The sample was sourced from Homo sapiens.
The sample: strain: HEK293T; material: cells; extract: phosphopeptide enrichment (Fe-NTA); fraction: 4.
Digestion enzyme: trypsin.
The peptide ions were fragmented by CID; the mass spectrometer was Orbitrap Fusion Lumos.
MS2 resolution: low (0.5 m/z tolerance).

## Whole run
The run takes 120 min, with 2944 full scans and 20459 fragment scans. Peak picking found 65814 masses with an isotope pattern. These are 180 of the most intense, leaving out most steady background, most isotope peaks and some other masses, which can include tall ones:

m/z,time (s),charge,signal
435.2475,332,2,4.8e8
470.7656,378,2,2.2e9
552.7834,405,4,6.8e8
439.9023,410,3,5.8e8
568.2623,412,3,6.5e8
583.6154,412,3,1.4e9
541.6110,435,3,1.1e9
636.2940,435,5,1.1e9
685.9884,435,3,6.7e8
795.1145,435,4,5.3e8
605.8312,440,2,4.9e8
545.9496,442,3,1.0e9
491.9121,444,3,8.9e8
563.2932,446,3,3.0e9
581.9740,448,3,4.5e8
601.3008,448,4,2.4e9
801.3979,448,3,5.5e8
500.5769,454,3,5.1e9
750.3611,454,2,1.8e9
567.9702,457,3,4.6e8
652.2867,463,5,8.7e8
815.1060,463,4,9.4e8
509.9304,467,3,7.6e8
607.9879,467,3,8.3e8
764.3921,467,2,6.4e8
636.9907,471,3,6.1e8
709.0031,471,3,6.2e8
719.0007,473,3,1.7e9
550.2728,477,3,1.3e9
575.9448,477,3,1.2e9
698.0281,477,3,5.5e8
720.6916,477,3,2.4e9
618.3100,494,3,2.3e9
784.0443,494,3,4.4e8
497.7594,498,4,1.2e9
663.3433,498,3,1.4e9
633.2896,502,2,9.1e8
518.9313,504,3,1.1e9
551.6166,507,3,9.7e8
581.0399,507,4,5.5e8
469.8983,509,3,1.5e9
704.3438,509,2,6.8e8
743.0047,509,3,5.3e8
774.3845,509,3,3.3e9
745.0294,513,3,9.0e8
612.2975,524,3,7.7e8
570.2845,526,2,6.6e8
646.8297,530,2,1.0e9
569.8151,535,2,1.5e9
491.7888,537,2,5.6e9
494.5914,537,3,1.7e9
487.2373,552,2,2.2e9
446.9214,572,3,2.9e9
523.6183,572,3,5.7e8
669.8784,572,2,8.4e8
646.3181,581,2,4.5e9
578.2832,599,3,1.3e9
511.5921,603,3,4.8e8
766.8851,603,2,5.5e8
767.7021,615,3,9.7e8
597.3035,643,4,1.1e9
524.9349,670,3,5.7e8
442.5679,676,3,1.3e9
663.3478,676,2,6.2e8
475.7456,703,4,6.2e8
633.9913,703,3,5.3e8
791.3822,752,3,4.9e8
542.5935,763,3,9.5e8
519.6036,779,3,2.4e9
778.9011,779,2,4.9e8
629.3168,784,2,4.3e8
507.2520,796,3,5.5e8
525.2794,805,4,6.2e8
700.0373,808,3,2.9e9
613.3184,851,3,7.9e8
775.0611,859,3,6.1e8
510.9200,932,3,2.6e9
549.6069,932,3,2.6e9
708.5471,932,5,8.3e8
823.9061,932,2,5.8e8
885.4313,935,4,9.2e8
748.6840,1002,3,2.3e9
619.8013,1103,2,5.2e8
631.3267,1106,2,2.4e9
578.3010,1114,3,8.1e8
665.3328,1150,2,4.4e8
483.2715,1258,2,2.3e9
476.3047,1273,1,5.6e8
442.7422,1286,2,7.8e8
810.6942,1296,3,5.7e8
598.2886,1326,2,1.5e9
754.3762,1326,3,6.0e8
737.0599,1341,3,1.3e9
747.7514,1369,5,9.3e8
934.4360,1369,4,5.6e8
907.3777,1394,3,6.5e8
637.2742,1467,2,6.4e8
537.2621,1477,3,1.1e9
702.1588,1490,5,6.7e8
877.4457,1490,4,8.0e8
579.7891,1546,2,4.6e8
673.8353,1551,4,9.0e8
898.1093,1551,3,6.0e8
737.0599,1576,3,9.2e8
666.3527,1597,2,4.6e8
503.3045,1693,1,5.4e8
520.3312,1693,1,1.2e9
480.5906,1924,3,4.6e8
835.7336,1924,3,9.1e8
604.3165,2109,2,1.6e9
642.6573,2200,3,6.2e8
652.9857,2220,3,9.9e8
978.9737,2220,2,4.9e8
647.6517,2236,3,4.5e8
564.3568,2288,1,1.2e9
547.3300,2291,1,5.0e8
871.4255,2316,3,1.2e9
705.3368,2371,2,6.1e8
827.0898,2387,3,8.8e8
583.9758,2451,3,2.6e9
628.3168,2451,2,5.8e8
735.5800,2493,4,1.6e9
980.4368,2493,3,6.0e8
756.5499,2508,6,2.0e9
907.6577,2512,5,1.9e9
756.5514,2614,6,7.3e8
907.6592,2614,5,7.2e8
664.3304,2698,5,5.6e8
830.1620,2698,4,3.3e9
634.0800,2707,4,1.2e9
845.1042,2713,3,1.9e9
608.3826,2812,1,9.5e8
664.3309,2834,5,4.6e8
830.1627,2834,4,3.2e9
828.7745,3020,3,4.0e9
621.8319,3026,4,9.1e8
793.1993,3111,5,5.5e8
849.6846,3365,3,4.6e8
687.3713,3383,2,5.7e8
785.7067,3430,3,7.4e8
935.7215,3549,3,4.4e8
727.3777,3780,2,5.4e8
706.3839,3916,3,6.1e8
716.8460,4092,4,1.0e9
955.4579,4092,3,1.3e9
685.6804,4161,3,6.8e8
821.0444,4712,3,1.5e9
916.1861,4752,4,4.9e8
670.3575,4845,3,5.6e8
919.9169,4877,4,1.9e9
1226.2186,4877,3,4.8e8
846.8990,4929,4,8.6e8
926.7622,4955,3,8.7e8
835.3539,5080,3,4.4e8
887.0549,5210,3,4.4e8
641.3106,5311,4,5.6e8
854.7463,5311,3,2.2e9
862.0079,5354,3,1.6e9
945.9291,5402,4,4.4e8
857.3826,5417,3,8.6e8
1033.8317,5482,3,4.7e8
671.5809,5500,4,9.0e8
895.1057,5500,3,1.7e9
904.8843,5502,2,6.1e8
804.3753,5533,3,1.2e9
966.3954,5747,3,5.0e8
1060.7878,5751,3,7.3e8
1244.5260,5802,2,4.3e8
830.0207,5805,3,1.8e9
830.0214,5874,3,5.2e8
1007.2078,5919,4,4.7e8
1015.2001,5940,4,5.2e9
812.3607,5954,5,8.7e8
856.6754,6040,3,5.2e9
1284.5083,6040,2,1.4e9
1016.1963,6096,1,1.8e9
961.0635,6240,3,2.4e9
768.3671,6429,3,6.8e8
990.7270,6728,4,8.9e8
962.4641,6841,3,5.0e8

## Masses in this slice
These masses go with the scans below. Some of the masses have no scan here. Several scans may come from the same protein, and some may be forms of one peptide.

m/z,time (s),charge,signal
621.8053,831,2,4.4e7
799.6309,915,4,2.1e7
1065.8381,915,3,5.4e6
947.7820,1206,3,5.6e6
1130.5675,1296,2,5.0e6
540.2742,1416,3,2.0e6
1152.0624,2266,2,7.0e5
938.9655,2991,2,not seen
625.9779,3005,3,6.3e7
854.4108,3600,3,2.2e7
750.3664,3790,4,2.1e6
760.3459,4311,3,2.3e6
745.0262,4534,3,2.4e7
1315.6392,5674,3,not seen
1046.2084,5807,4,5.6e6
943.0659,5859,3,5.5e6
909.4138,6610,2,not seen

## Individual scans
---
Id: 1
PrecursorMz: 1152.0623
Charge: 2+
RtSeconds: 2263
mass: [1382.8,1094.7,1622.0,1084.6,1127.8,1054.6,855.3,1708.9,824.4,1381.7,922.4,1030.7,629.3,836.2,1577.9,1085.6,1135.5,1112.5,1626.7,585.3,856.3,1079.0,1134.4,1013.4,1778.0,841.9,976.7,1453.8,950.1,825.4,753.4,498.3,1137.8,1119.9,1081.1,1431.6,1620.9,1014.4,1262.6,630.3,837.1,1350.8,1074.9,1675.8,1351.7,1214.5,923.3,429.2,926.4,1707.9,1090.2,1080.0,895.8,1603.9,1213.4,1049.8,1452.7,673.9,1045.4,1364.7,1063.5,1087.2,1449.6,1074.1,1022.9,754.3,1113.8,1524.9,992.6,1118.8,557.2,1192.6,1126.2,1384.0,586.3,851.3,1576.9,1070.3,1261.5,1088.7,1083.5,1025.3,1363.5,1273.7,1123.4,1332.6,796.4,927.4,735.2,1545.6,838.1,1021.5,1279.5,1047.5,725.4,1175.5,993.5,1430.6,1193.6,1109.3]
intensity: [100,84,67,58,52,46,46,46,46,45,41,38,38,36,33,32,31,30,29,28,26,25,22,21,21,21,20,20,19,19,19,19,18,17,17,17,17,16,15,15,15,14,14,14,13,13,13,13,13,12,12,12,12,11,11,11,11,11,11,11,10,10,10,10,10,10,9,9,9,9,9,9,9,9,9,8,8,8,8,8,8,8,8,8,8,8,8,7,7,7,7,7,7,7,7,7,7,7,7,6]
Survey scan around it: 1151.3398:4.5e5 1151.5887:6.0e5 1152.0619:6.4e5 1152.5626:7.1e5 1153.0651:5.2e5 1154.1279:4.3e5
Peptide call: (tmt)-AQS(ph)SPAAPASLSAPEPASQAR
Probability correct: 0.55
Not ruled out: (tmt)-AQSS(ph)PAAPASLSAPEPASQAR (confidence 0.40)
Localization is not certain.
Protein: Histone deacetylase 7 (HDAC7, Q8WUI4)
Explained peaks for the leading candidate: 855.3 (y8) | 824.4 (b7-H3PO4) | 1381.7 (y14) | 922.4 (b7) | 629.3 (y6) | 585.3 (b4-H3PO4) | 856.3 (y8 isotope) | 1013.4 (y10) | 825.4 (b7-H3PO4 isotope) | 753.4 (b6-H3PO4) | 498.3 (b3-H3PO4 or y10-H2O++) | 1431.6 (b13-NH3) | 1620.9 (y17) | 1014.4 (y10 isotope) | 1262.6 (a11) | 630.3 (y6 isotope) | 923.3 (b7 isotope) | 429.2 (b2) | 926.4 (y9) | 1707.9 (y18) | 1213.4 (y12) | 1452.7 (y15) | 754.3 (b6-H3PO4 isotope) | 992.6 (b9-H3PO4) | 1192.6 (b11-H3PO4) | 586.3 (b4-H3PO4 isotope) | 851.3 (b6) | 1363.5 (y14-H2O) | 927.4 (y9 isotope) | 1545.6 (b14) | 1279.5 (b12-H3PO4) | 993.5 (b9-H3PO4 isotope) | 1430.6 (b13-H2O) | 1193.6 (b11-H3PO4 isotope)

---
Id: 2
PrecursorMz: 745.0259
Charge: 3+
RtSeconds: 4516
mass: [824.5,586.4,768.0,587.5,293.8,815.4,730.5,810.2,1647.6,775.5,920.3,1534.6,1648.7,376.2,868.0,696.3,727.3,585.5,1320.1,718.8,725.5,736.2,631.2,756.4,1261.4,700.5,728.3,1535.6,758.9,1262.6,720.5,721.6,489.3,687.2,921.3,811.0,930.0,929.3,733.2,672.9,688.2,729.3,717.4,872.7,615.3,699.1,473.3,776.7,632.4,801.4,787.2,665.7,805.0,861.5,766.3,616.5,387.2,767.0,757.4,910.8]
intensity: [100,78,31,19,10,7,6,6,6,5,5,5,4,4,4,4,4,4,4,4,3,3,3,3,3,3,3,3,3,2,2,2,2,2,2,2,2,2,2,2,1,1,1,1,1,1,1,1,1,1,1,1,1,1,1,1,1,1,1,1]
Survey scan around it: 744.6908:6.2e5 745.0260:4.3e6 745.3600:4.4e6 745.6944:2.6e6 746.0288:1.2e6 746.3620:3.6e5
Peptide call: (tmt)-SS(ph)FSSDPDESEGIPLK(tmt)
Probability correct: 0.30
Not ruled out: (tmt)-SSFS(ph)SDPDESEGIPLK(tmt) (confidence 0.30); (tmt)-SSFSS(ph)DPDESEGIPLK(tmt) (confidence 0.25); (tmt)-S(ph)SFSSDPDESEGIPLK(tmt) (confidence 0.10)
Localization is not certain.
Protein: Isoform Short of Proliferation marker protein Ki-67 (MKI67, P46013-2)
Explained peaks for the leading candidate: 824.5 (b13++) | 586.4 (y3) | 768.0 (b12++) | 587.5 (y3 isotope) | 293.8 (y3++) | 815.4 (b13-H2O++) | 1647.6 (b13) | 775.5 (b13-H3PO4++) | 920.3 (b6) | 1534.6 (b12) | 1648.7 (b13 isotope) | 376.2 (y1) | 718.8 (b12-H3PO4++) | 631.2 (b3) | 756.4 (y5) | 1261.4 (b9) | 1535.6 (b12 isotope) | 1262.6 (b9 isotope) | 489.3 (y2) | 921.3 (b6 isotope) | 632.4 (b3 isotope) | 757.4 (y5 isotope)

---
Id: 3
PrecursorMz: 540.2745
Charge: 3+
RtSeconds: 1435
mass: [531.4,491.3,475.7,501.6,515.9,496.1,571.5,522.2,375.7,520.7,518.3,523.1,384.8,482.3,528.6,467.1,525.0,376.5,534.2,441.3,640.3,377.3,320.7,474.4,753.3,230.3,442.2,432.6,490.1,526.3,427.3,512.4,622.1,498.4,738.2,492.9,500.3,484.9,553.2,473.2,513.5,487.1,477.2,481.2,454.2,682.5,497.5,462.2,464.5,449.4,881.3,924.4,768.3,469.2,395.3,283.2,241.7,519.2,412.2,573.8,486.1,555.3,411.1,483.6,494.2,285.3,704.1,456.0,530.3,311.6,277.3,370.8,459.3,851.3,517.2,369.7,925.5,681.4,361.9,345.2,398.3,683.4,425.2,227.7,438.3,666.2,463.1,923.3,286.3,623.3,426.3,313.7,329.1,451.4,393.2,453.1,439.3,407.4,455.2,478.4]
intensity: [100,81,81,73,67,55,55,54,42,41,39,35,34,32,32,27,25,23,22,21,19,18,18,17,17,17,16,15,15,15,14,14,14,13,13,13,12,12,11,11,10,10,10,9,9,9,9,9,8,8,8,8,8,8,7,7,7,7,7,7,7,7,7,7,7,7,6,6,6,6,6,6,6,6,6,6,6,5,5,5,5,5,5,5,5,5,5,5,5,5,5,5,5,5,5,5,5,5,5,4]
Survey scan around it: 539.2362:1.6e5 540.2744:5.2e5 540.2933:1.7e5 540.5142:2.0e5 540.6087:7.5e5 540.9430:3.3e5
Peptide call: (tmt)-DHASQLS(ph)PVLSR
Probability correct: 0.99
Protein: Zinc finger CCCH domain-containing protein 3 (ZC3H3, Q8IXZ2)
Explained peaks: 475.7 (b7-H3PO4++) | 515.9 (b7-H2O++) | 571.5 (y5) | 384.8 (b5++) | 482.3 (b2) | 525.0 (b7++ or y9-H2O++) | 441.3 (b6++ or y8-H3PO4++) | 640.3 (b4) | 320.7 (b4++ or y6-H3PO4++) | 474.4 (y4) | 484.9 (y9-H3PO4++) | 369.7 (y6++) | 345.2 (b1)

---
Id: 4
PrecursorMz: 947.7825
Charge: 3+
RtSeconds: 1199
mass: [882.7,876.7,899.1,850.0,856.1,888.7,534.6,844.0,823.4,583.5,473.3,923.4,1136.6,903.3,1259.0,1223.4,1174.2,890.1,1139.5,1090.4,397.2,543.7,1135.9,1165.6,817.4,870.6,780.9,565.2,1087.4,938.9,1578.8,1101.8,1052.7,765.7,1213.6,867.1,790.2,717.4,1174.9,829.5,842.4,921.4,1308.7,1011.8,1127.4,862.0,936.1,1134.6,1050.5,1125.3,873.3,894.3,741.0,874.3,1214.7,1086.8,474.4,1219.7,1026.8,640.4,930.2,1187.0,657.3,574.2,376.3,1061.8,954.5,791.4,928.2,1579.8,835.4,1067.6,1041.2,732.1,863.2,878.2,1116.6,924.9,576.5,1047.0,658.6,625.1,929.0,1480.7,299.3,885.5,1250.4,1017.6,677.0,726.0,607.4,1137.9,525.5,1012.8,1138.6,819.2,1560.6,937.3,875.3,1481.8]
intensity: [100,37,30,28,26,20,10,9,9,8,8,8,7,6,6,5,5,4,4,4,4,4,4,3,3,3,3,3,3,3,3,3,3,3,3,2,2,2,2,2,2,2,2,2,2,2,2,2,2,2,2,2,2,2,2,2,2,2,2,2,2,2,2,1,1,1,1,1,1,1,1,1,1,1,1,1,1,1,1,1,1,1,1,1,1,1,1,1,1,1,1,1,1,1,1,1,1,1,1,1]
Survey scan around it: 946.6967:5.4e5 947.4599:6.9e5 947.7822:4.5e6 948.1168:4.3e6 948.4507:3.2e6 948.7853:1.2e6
Peptide call: (tmt)-S(ph)PAPGAPTRS(ph)PST(ph)PAK(tmt)S(ph)PK(tmt)
Probability correct: 0.75
Not ruled out: (tmt)-S(ph)PAPGAPTRS(ph)PS(ph)TPAK(tmt)S(ph)PK(tmt) (confidence 0.10)
Localization is not certain.
Protein: Myb-binding protein 1A (MYBBP1A, Q9BQG0)
Explained peaks for the leading candidate: 534.6 (y6-H3PO4++) | 583.5 (y6++) | 473.3 (y2) | 1174.2 (y18-H3PO4++) | 397.2 (b1) | 1135.9 (b17-H3PO4++) | 1165.6 (y6) | 565.2 (b3) | 1578.8 (b13-H3PO4) | 1101.8 (b16++) | 1052.7 (b16-H3PO4++) | 1213.6 (b10-H3PO4) | 1214.7 (b10-H3PO4 isotope) | 474.4 (y2 isotope) | 1579.8 (b13-H3PO4 isotope)

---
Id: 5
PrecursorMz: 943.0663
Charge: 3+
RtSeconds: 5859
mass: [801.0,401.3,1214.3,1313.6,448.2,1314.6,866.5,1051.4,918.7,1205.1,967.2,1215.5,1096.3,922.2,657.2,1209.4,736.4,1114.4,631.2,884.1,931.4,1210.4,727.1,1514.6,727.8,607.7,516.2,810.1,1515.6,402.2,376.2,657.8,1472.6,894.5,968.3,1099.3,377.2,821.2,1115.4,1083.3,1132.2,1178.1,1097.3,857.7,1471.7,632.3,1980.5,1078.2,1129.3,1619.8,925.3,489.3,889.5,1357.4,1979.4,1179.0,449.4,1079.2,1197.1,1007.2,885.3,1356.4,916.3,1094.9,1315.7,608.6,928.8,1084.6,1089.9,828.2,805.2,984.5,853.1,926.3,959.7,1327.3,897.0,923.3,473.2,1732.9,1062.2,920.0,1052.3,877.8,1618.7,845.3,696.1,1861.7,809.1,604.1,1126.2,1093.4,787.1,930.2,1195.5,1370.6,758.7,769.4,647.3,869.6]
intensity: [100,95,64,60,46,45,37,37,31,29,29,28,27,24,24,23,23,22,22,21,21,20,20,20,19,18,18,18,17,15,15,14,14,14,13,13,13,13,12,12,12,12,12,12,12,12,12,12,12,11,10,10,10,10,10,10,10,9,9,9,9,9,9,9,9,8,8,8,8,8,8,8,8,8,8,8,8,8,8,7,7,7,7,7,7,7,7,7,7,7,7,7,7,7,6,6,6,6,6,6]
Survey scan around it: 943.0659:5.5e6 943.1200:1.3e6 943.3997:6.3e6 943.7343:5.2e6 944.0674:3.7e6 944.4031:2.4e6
Peptide call: (tmt)-FAPEM(ox)DDYVGTFLEGC(triox)QDDPER
Probability correct: 0.85
Not ruled out: other (confidence 0.15)
Protein: Myb-binding protein 1A (MYBBP1A, Q9BQG0)
Explained peaks: 801.0 (b12-H2O++) | 401.3 (y3) | 1214.3 (b19++ or b8) | 1313.6 (b9) | 448.2 (b2) | 1314.6 (b9 isotope) | 866.5 (b13++) | 1051.4 (b7) | 1205.1 (b19-H2O++) | 967.2 (y8) | 1096.3 (y9) | 1209.4 (y10) | 736.4 (b11++) | 631.2 (y5) | 931.4 (b14++) | 1210.4 (y10 isotope) | 1514.6 (y13) | 516.2 (y4) | 810.1 (b12++) | 1515.6 (y13 isotope) | 402.2 (y3 isotope) | 968.3 (y8 isotope) | 821.2 (b5) | 1097.3 (y9 isotope) | 1471.7 (b11) | 632.3 (y5 isotope) | 449.4 (b2 isotope) | 1356.4 (y11) | 1089.9 (b17-H2O++) | 1052.3 (b7 isotope) | 1618.7 (b12) | 1370.6 (b10)

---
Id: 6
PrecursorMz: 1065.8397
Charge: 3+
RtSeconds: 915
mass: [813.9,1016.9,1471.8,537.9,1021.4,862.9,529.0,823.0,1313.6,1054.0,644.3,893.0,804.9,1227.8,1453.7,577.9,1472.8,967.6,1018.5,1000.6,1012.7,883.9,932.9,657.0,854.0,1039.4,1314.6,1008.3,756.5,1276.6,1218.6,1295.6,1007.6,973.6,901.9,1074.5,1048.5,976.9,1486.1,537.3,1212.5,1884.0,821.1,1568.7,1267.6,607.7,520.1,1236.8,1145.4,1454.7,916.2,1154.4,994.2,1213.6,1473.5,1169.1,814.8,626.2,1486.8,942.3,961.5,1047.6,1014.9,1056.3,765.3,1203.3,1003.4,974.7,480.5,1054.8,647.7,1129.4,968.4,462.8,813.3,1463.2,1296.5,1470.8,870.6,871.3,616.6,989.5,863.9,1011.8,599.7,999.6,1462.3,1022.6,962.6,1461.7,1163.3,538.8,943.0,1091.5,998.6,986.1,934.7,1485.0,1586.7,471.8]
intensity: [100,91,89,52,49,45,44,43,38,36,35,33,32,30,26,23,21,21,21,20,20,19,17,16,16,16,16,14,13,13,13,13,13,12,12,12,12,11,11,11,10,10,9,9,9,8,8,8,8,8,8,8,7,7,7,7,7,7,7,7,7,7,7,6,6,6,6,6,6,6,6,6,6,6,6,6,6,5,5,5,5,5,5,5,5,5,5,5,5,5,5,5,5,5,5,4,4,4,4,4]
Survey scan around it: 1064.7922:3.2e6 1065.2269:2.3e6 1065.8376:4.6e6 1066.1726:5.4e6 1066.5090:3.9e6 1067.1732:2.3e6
Peptide call: (tmt)-RK(tmt)S(ph)EDGTPAEDGTPAATGGSQPPSMGR
Probability correct: 0.95
Protein: Myb-binding protein 1A (MYBBP1A, Q9BQG0)
Explained peaks: 813.9 (b11-H3PO4++) | 1016.9 (b15-H2O++) | 1471.8 (y16) | 537.9 (y11++) | 1021.4 (y22++) | 862.9 (b11++) | 529.0 (b5-H3PO4++) | 1313.6 (y14) | 644.3 (y6) | 893.0 (b13-H3PO4++) | 1227.8 (b21-H3PO4++) | 1453.7 (y16-H2O) | 577.9 (b5++) | 1472.8 (y16 isotope) | 1012.7 (b16-H3PO4++ or y22-H2O++) | 883.9 (b22+++ or b23-H3PO4+++) | 932.9 (b13-H2O++) | 1039.4 (b4) | 1314.6 (y14 isotope) | 756.5 (b10-H3PO4++) | 1276.6 (b21++ or b22-H3PO4++) | 1295.6 (b7-NH3 or y14-H2O) | 973.6 (y10) | 1074.5 (y11) | 976.9 (b15-H3PO4++) | 1212.5 (b20++) | 1884.0 (y20) | 1568.7 (y17-H2O) | 1267.6 (b21-H2O++) | 607.7 (b7-H3PO4++) | 1169.1 (b19++) | 626.2 (y6-H2O) | 974.7 (y10 isotope) | 1462.3 (b26-H3PO4++) | 1091.5 (b18-H3PO4++) | 1586.7 (y17)

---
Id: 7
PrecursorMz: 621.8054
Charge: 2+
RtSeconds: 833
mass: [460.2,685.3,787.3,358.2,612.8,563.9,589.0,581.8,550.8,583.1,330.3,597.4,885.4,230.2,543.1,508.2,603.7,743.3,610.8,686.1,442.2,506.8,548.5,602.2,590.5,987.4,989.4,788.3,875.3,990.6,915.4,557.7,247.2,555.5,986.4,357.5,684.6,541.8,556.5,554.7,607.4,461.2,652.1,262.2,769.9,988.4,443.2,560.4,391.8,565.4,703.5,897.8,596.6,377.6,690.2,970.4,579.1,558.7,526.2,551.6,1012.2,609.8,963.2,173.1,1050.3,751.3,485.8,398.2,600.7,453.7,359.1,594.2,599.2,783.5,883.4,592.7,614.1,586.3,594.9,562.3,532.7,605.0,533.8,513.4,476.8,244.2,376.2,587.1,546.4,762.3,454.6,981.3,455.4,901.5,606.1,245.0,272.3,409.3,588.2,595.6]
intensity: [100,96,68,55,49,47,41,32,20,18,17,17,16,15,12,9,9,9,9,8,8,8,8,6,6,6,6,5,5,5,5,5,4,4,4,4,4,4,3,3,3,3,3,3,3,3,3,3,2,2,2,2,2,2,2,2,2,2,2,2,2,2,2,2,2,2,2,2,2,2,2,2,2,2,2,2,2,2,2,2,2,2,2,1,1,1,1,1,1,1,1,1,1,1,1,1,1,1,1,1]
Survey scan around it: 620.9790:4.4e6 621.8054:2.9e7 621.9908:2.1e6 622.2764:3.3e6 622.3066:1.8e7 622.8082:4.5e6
Peptide call: (tmt)-QPFT(ph)PTSR
Probability correct: 0.75
Not ruled out: (tmt)-QPFTPT(ph)SR (confidence 0.15); (tmt)-QPFTPTS(ph)R (confidence 0.05)
Localization is not certain.
Protein: Nuclear pore complex protein Nup107 (NUP107, P57740)
Explained peaks for the leading candidate: 460.2 (y4) | 685.3 (b4-H3PO4) | 787.3 (y7-H3PO4) | 358.2 (b1) | 612.8 (prec-H2O++) | 330.3 (a1) | 885.4 (y7) | 543.1 (y5-H3PO4) | 686.1 (b4-H3PO4 isotope) | 442.2 (y4-H2O) | 602.2 (b3) | 461.2 (y4 isotope) | 262.2 (y2) | 970.4 (b7-H3PO4) | 359.1 (b1 isotope)

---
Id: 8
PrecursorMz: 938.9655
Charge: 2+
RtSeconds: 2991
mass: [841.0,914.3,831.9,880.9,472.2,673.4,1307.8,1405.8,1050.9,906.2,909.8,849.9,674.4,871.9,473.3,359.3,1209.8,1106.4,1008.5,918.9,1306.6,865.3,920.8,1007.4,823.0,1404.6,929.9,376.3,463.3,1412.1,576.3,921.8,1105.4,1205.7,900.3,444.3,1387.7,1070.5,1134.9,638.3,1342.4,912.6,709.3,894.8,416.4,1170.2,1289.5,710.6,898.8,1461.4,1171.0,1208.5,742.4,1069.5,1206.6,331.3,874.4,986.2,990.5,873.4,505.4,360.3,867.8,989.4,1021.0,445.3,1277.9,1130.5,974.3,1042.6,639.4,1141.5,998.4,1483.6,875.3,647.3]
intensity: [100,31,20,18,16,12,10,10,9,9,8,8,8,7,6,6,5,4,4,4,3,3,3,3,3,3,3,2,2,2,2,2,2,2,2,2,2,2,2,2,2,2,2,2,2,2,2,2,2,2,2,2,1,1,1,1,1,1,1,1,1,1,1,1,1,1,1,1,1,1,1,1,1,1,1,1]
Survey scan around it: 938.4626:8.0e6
Peptide call: (tmt)-EIPS(ph)ATQS(ph)PISK(tmt) via the M+1 peak
Probability correct: 0.90
Not ruled out: (tmt)-EIPSAT(ph)QS(ph)PISK(tmt) via the M+1 peak (confidence 0.05)
Localization is not certain.
Protein: Myb-binding protein 1A (MYBBP1A, Q9BQG0)
Explained peaks for the leading candidate: 472.2 (b2) | 673.4 (y4) | 1307.8 (y9) | 473.3 (b2 isotope) | 1209.8 (y9-H3PO4) | 1008.5 (a7) | 1306.6 (y10-H3PO4) | 1404.6 (y10) | 376.3 (y1) | 463.3 (y2) | 576.3 (y3) | 1105.4 (b8-H3PO4) | 444.3 (a2) | 1387.7 (y10-NH3) | 638.3 (b4-H3PO4) | 709.3 (b5-H3PO4) | 1042.6 (y8-H3PO4)

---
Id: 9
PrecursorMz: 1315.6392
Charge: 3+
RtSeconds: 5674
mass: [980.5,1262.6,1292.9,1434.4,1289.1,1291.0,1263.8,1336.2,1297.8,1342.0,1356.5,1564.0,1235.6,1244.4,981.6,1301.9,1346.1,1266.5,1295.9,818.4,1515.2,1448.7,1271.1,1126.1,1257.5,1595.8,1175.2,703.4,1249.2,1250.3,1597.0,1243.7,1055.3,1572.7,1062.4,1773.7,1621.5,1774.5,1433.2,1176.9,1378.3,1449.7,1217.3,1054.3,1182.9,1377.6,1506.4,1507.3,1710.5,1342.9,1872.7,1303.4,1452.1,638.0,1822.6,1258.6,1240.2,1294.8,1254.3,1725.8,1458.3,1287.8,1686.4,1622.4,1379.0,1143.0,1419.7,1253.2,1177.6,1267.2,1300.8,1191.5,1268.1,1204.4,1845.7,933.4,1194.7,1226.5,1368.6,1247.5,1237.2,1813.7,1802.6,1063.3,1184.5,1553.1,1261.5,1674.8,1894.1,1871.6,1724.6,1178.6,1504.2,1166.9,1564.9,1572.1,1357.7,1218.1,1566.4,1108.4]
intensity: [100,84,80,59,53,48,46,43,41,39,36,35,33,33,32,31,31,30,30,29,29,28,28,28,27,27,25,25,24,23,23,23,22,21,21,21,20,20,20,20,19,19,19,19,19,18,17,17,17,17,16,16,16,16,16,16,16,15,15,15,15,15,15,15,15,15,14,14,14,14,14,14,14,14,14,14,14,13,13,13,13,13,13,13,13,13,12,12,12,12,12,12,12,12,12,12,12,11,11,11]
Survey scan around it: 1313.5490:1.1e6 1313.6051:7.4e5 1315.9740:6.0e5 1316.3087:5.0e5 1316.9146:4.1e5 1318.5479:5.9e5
Peptide call: (tmt)-APQAGSRTPVPSTVQANT(ph)FEFADAEEDDEVK(tmt)V via the M+1 peak
Probability correct: 0.55
Not ruled out: (tmt)-APQAGSRTPVPS(ph)TVQANTFEFADAEEDDEVK(tmt)V via the M+1 peak (confidence 0.25); (tmt)-APQAGSRTPVPST(ph)VQANTFEFADAEEDDEVK(tmt)V via the M+1 peak (confidence 0.10)
Localization is not certain.
Protein: Cdc42 effector protein 1 (CDC42EP1, Q00587)
Explained peaks for the leading candidate: 980.5 (b8-H2O) | 1262.6 (y9) | 1292.9 (b23-H3PO4++) | 1342.0 (b23++) | 1564.0 (b27++) | 1235.6 (b22-H3PO4++) | 981.6 (b8-H2O isotope) | 818.4 (y5) | 1448.7 (y11) | 1126.1 (b20-H3PO4++) | 1595.8 (y12) | 703.4 (y4) | 1062.4 (y7) | 1773.7 (y30++ or y31-H3PO4++) | 1621.5 (b28++) | 1449.7 (y11 isotope) | 1377.6 (y10) | 1506.4 (b26++) | 1822.6 (y31++) | 1191.5 (y8) | 933.4 (y6) | 1194.7 (b10) | 1063.3 (y7 isotope)

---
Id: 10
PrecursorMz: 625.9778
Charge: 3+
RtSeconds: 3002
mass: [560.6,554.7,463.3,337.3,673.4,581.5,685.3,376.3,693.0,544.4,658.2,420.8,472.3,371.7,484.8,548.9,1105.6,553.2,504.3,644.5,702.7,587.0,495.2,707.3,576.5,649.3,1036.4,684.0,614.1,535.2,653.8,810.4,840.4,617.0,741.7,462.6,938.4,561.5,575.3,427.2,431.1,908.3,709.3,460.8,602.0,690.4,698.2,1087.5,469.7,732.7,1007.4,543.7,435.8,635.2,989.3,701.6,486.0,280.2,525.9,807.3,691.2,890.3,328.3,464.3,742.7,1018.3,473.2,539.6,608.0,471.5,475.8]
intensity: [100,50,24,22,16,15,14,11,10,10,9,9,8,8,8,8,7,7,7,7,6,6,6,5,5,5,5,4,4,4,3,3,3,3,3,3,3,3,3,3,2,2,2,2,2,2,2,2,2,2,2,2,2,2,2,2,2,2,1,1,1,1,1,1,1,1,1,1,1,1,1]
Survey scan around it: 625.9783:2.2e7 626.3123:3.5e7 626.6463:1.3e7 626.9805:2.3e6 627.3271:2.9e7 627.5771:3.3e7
Peptide call: (tmt)-EIPS(ph)ATQS(ph)PISK(tmt)
Probability correct: 0.95
Protein: Myb-binding protein 1A (MYBBP1A, Q9BQG0)
Explained peaks: 463.3 (y2) | 337.3 (y4++) | 673.4 (y4) | 376.3 (y1) | 658.2 (b10-H3PO4++) | 420.8 (y5++) | 472.3 (b2) | 371.7 (y5-H3PO4++) | 484.8 (y6++) | 1105.6 (b8-H3PO4) | 553.2 (b8-H3PO4++) | 702.7 (y10++) | 576.5 (y3) | 1036.4 (b7) | 535.2 (y7++) | 653.8 (y10-H3PO4++) | 810.4 (b6-H3PO4) | 840.4 (y5) | 464.3 (y2 isotope) | 473.2 (b2 isotope)

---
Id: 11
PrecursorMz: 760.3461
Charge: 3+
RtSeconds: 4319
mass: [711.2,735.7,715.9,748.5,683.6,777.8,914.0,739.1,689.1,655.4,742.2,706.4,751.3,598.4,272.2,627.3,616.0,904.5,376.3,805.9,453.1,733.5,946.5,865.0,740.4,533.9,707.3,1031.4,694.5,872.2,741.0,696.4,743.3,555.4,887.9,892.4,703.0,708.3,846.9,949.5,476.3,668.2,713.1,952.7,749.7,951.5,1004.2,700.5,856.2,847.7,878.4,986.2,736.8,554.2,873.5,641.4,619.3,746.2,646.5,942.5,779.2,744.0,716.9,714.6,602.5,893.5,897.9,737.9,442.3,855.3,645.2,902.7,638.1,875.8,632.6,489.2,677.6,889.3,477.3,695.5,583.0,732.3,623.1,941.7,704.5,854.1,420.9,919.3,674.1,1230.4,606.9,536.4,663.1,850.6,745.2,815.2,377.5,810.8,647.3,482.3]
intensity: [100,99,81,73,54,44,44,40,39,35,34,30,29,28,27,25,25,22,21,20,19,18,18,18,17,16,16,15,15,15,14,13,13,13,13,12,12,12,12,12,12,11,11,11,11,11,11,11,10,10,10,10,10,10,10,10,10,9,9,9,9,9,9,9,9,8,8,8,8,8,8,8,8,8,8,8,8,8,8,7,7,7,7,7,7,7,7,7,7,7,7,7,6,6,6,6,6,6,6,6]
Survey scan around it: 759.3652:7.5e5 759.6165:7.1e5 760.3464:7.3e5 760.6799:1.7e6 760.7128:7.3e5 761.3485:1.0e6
Peptide call: (tmt)-VLLQAS(ph)QDENFGNTT(ph)PR
Probability correct: 0.98
Protein: Nuclear pore complex protein Nup107 (NUP107, P57740)
Explained peaks: 683.6 (b4) | 777.8 (b11++) | 914.0 (b14++) | 655.4 (b10-H3PO4++) | 598.4 (b9-H3PO4++) | 272.2 (y2) | 627.3 (y6-H3PO4) | 616.0 (y10++) | 904.5 (b6-NH3) | 453.1 (y3) | 865.0 (b14-H3PO4++) | 533.9 (b8-H3PO4++) | 555.4 (b3) | 668.2 (y5) | 951.5 (b7-H3PO4) | 554.2 (y4) | 442.3 (b2) | 583.0 (b8++) | 704.5 (b10++) | 919.3 (y15++) | 1230.4 (y10) | 536.4 (y4-H2O)

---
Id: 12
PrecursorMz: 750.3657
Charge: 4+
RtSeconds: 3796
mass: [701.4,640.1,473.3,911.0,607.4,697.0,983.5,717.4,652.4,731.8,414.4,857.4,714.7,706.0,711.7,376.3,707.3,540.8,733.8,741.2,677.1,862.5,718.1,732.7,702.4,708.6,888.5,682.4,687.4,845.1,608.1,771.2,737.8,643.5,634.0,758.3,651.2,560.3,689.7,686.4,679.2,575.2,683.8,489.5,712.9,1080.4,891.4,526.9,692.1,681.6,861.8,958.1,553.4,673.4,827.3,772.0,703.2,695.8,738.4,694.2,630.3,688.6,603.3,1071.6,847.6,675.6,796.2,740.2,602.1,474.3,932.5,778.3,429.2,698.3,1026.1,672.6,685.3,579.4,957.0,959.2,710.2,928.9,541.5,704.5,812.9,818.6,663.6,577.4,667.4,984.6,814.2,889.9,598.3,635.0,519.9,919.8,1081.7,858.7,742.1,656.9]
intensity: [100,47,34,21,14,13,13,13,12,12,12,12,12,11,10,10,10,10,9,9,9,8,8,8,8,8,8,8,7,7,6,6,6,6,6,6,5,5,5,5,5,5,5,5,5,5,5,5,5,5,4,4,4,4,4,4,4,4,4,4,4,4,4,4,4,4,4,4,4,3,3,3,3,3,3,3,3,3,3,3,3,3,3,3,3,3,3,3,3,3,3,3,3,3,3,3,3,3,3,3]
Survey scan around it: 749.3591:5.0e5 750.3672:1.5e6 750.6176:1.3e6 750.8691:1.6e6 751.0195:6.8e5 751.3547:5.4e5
Peptide call: (tmt)-GSLAEAVGS(ph)PPPAAT(ph)PTPT(ph)PPTRK(tmt)
Probability correct: 0.65
Not ruled out: (tmt)-GSLAEAVGS(ph)PPPAAT(ph)PT(ph)PTPPTRK(tmt) (confidence 0.25); (tmt)-GSLAEAVGS(ph)PPPAATPT(ph)PT(ph)PPTRK(tmt) (confidence 0.05)
Localization is not certain.
Protein: Epsin-1 (EPN1, Q9Y6I3)
Explained peaks for the leading candidate: 640.1 (y15+++) | 911.0 (y14++) | 983.5 (b9-H3PO4) | 652.4 (y9++) | 414.4 (y5++) | 857.4 (b7) | 714.7 (y17+++) | 376.3 (y1) | 862.5 (y13++) | 687.4 (b5) | 984.6 (b9-H3PO4 isotope)

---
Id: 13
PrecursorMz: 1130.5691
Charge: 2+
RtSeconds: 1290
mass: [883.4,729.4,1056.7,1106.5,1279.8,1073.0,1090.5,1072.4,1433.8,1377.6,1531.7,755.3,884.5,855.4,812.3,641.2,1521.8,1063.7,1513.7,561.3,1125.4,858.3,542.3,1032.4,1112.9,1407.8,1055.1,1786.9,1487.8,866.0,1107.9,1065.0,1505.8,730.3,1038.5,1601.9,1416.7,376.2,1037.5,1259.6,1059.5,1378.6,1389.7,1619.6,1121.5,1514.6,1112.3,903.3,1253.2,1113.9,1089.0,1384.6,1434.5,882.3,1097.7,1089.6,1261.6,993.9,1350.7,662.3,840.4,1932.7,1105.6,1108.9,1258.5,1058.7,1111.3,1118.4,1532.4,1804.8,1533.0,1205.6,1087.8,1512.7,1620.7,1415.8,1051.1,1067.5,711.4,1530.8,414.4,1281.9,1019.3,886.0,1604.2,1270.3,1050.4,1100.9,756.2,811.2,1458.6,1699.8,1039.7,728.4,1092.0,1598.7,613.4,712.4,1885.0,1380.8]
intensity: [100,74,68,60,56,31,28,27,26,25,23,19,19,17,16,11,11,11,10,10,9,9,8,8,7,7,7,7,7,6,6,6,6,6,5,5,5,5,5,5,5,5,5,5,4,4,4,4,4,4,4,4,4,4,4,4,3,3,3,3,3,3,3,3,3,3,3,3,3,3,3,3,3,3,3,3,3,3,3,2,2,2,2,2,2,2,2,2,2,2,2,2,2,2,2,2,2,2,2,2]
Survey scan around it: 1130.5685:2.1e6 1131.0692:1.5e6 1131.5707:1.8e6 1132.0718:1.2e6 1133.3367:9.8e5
Peptide call: (tmt)-PSQVNGAPGS(ph)PTEPAGQK(tmt)
Probability correct: 0.98
Protein: Myb-binding protein 1A (MYBBP1A, Q9BQG0)
Explained peaks: 883.4 (b7) | 729.4 (y5) | 1056.7 (y8) | 1106.5 (b10-H3PO4) | 1433.8 (b13-H3PO4) | 1377.6 (y11) | 1531.7 (b13) | 755.3 (b5) | 884.5 (b7 isotope) | 855.4 (a7) | 812.3 (b6) | 641.2 (b4) | 1521.8 (y14-H3PO4) | 1513.7 (b13-H2O) | 561.3 (y3) | 1125.4 (y9-H3PO4) | 858.3 (y6) | 542.3 (b3) | 1407.8 (y13-H3PO4) | 1786.9 (b17-H3PO4) | 730.3 (y5 isotope) | 1038.5 (y8-H2O) | 1601.9 (b15-H3PO4) | 376.2 (y1) | 1037.5 (b9) | 1378.6 (y11 isotope) | 1619.6 (y14) | 1121.5 (prec-H2O++) | 1384.6 (b12-H2O) | 1350.7 (y12-H3PO4) | 840.4 (y6-H2O) | 711.4 (y5-H2O) | 1530.8 (b14-H3PO4) | 756.2 (b5 isotope) | 1699.8 (b15) | 1039.7 (y8-H2O isotope) | 613.4 (a4) | 1885.0 (b17)

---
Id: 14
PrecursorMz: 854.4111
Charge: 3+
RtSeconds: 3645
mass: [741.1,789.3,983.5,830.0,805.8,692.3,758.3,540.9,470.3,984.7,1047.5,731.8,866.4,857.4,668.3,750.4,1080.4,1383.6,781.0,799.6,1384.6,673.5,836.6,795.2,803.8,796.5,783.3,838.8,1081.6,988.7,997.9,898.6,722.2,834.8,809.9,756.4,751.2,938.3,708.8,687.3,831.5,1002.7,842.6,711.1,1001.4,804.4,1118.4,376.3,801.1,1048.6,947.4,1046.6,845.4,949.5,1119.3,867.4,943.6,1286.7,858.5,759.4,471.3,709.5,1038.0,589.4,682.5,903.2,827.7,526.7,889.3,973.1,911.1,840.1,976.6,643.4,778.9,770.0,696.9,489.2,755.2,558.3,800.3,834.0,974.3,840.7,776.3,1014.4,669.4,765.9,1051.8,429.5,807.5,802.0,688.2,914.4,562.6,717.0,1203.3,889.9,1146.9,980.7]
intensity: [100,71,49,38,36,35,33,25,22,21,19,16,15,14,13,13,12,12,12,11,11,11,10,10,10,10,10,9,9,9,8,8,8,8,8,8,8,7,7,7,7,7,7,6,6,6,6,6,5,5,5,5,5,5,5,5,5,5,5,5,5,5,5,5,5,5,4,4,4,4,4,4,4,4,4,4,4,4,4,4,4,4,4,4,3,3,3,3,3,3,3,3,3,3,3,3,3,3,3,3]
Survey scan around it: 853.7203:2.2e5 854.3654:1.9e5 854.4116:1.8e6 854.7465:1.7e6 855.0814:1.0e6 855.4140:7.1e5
Peptide call: (tmt)-GSLAEAVGS(ph)PPPAAT(ph)PTPTPPTR
Probability correct: 0.85
Not ruled out: (tmt)-GSLAEAVGS(ph)PPPAATPT(ph)PTPPTR (confidence 0.15)
Localization is not certain.
Protein: Epsin-1 (EPN1, Q9Y6I3)
Explained peaks for the leading candidate: 741.1 (y14++) | 983.5 (b9-H3PO4) | 692.3 (y13++) | 758.3 (b6 or b14++) | 470.3 (y4) | 984.7 (b9-H3PO4 isotope) | 1047.5 (y9) | 731.8 (y14-H2O++) | 866.4 (y8) | 857.4 (b7) | 668.3 (y6) | 1383.6 (y13) | 799.6 (b15-H3PO4++) | 1384.6 (y13 isotope) | 673.5 (b13-H3PO4++) | 803.8 (y16-H3PO4++) | 997.9 (b19-H3PO4++) | 898.6 (b17-H3PO4++) | 722.2 (b13++) | 1118.4 (y10) | 1048.6 (y9 isotope) | 949.5 (y9-H3PO4) | 1119.3 (y10 isotope) | 867.4 (y8 isotope) | 1286.7 (y12) | 858.5 (b7 isotope) | 471.3 (y4 isotope) | 643.4 (y13-H3PO4++) | 558.3 (b4) | 914.4 (b8)

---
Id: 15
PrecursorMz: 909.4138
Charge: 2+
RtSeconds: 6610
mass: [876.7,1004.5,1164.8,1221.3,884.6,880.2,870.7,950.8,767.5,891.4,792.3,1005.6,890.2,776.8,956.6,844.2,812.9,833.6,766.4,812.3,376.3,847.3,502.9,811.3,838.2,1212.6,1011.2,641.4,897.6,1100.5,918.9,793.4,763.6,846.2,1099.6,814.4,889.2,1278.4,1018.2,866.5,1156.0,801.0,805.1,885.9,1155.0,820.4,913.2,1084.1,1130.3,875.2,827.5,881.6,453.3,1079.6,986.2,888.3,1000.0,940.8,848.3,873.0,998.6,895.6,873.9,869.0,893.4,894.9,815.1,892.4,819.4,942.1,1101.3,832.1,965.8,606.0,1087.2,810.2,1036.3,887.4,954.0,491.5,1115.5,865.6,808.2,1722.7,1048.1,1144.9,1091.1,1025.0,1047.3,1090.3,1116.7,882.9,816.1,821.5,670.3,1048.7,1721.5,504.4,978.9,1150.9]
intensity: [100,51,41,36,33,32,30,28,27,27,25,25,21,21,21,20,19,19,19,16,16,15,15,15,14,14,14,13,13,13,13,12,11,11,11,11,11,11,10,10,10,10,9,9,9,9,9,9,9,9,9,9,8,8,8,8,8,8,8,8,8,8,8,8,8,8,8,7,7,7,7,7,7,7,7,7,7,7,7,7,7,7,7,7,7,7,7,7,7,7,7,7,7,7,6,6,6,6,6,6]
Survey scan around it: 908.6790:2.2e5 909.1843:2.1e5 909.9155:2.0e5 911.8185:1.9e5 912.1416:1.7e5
Peptide call: no peptide assigned

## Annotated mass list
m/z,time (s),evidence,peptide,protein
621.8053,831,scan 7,(tmt)-QPFT(ph)PTSR (site uncertain),NUP107
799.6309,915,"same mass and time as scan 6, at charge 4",(tmt)-RK(tmt)S(ph)EDGTPAEDGTPAATGGSQPPSMGR,MYBBP1A
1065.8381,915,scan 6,(tmt)-RK(tmt)S(ph)EDGTPAEDGTPAATGGSQPPSMGR,MYBBP1A
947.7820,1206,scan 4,(tmt)-S(ph)PAPGAPTRS(ph)PST(ph)PAK(tmt)S(ph)PK(tmt) (site uncertain),MYBBP1A
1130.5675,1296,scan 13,(tmt)-PSQVNGAPGS(ph)PTEPAGQK(tmt),MYBBP1A
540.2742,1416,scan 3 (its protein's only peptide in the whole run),(tmt)-DHASQLS(ph)PVLSR,ZC3H3 (rests on one peptide)
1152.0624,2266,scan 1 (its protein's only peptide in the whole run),(tmt)-AQS(ph)SPAAPASLSAPEPASQAR (site uncertain),HDAC7 (rests on one peptide)
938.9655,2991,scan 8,(tmt)-EIPS(ph)ATQS(ph)PISK(tmt) via the M+1 peak (site uncertain),MYBBP1A
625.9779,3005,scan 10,(tmt)-EIPS(ph)ATQS(ph)PISK(tmt),MYBBP1A
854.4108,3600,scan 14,(tmt)-GSLAEAVGS(ph)PPPAAT(ph)PTPTPPTR (site uncertain),EPN1
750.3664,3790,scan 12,(tmt)-GSLAEAVGS(ph)PPPAAT(ph)PTPT(ph)PPTRK(tmt) (site uncertain),EPN1
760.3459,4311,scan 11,(tmt)-VLLQAS(ph)QDENFGNTT(ph)PR,NUP107
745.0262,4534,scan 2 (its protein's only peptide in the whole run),(tmt)-SS(ph)FSSDPDESEGIPLK(tmt) (site uncertain),MKI67 (rests on one peptide)
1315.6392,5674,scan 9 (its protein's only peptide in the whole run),(tmt)-APQAGSRTPVPSTVQANT(ph)FEFADAEEDDEVK(tmt)V via the M+1 peak (site uncertain),CDC42EP1 (rests on one peptide)
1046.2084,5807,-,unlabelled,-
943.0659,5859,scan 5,(tmt)-FAPEM(ox)DDYVGTFLEGC(triox)QDDPER,MYBBP1A
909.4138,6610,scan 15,unlabelled,-

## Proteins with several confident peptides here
- Scans 4, 5, 6, 8, 10 and 13: 5 peptides of Myb-binding protein 1A (MYBBP1A, Q9BQG0). These scans cover residues 348-369, 1156-1167, 1184-1210, 1232-1250 and 1258-1275 of its 1328 residues.
- Scans 7 and 11: 2 peptides of Nuclear pore complex protein Nup107 (NUP107, P57740). These scans cover residues 32-48 and 61-68 of its 925 residues.
- Scans 12 and 14: 2 peptides of Epsin-1 (EPN1, Q9Y6I3). These scans cover residues 446-469 of its 576 residues.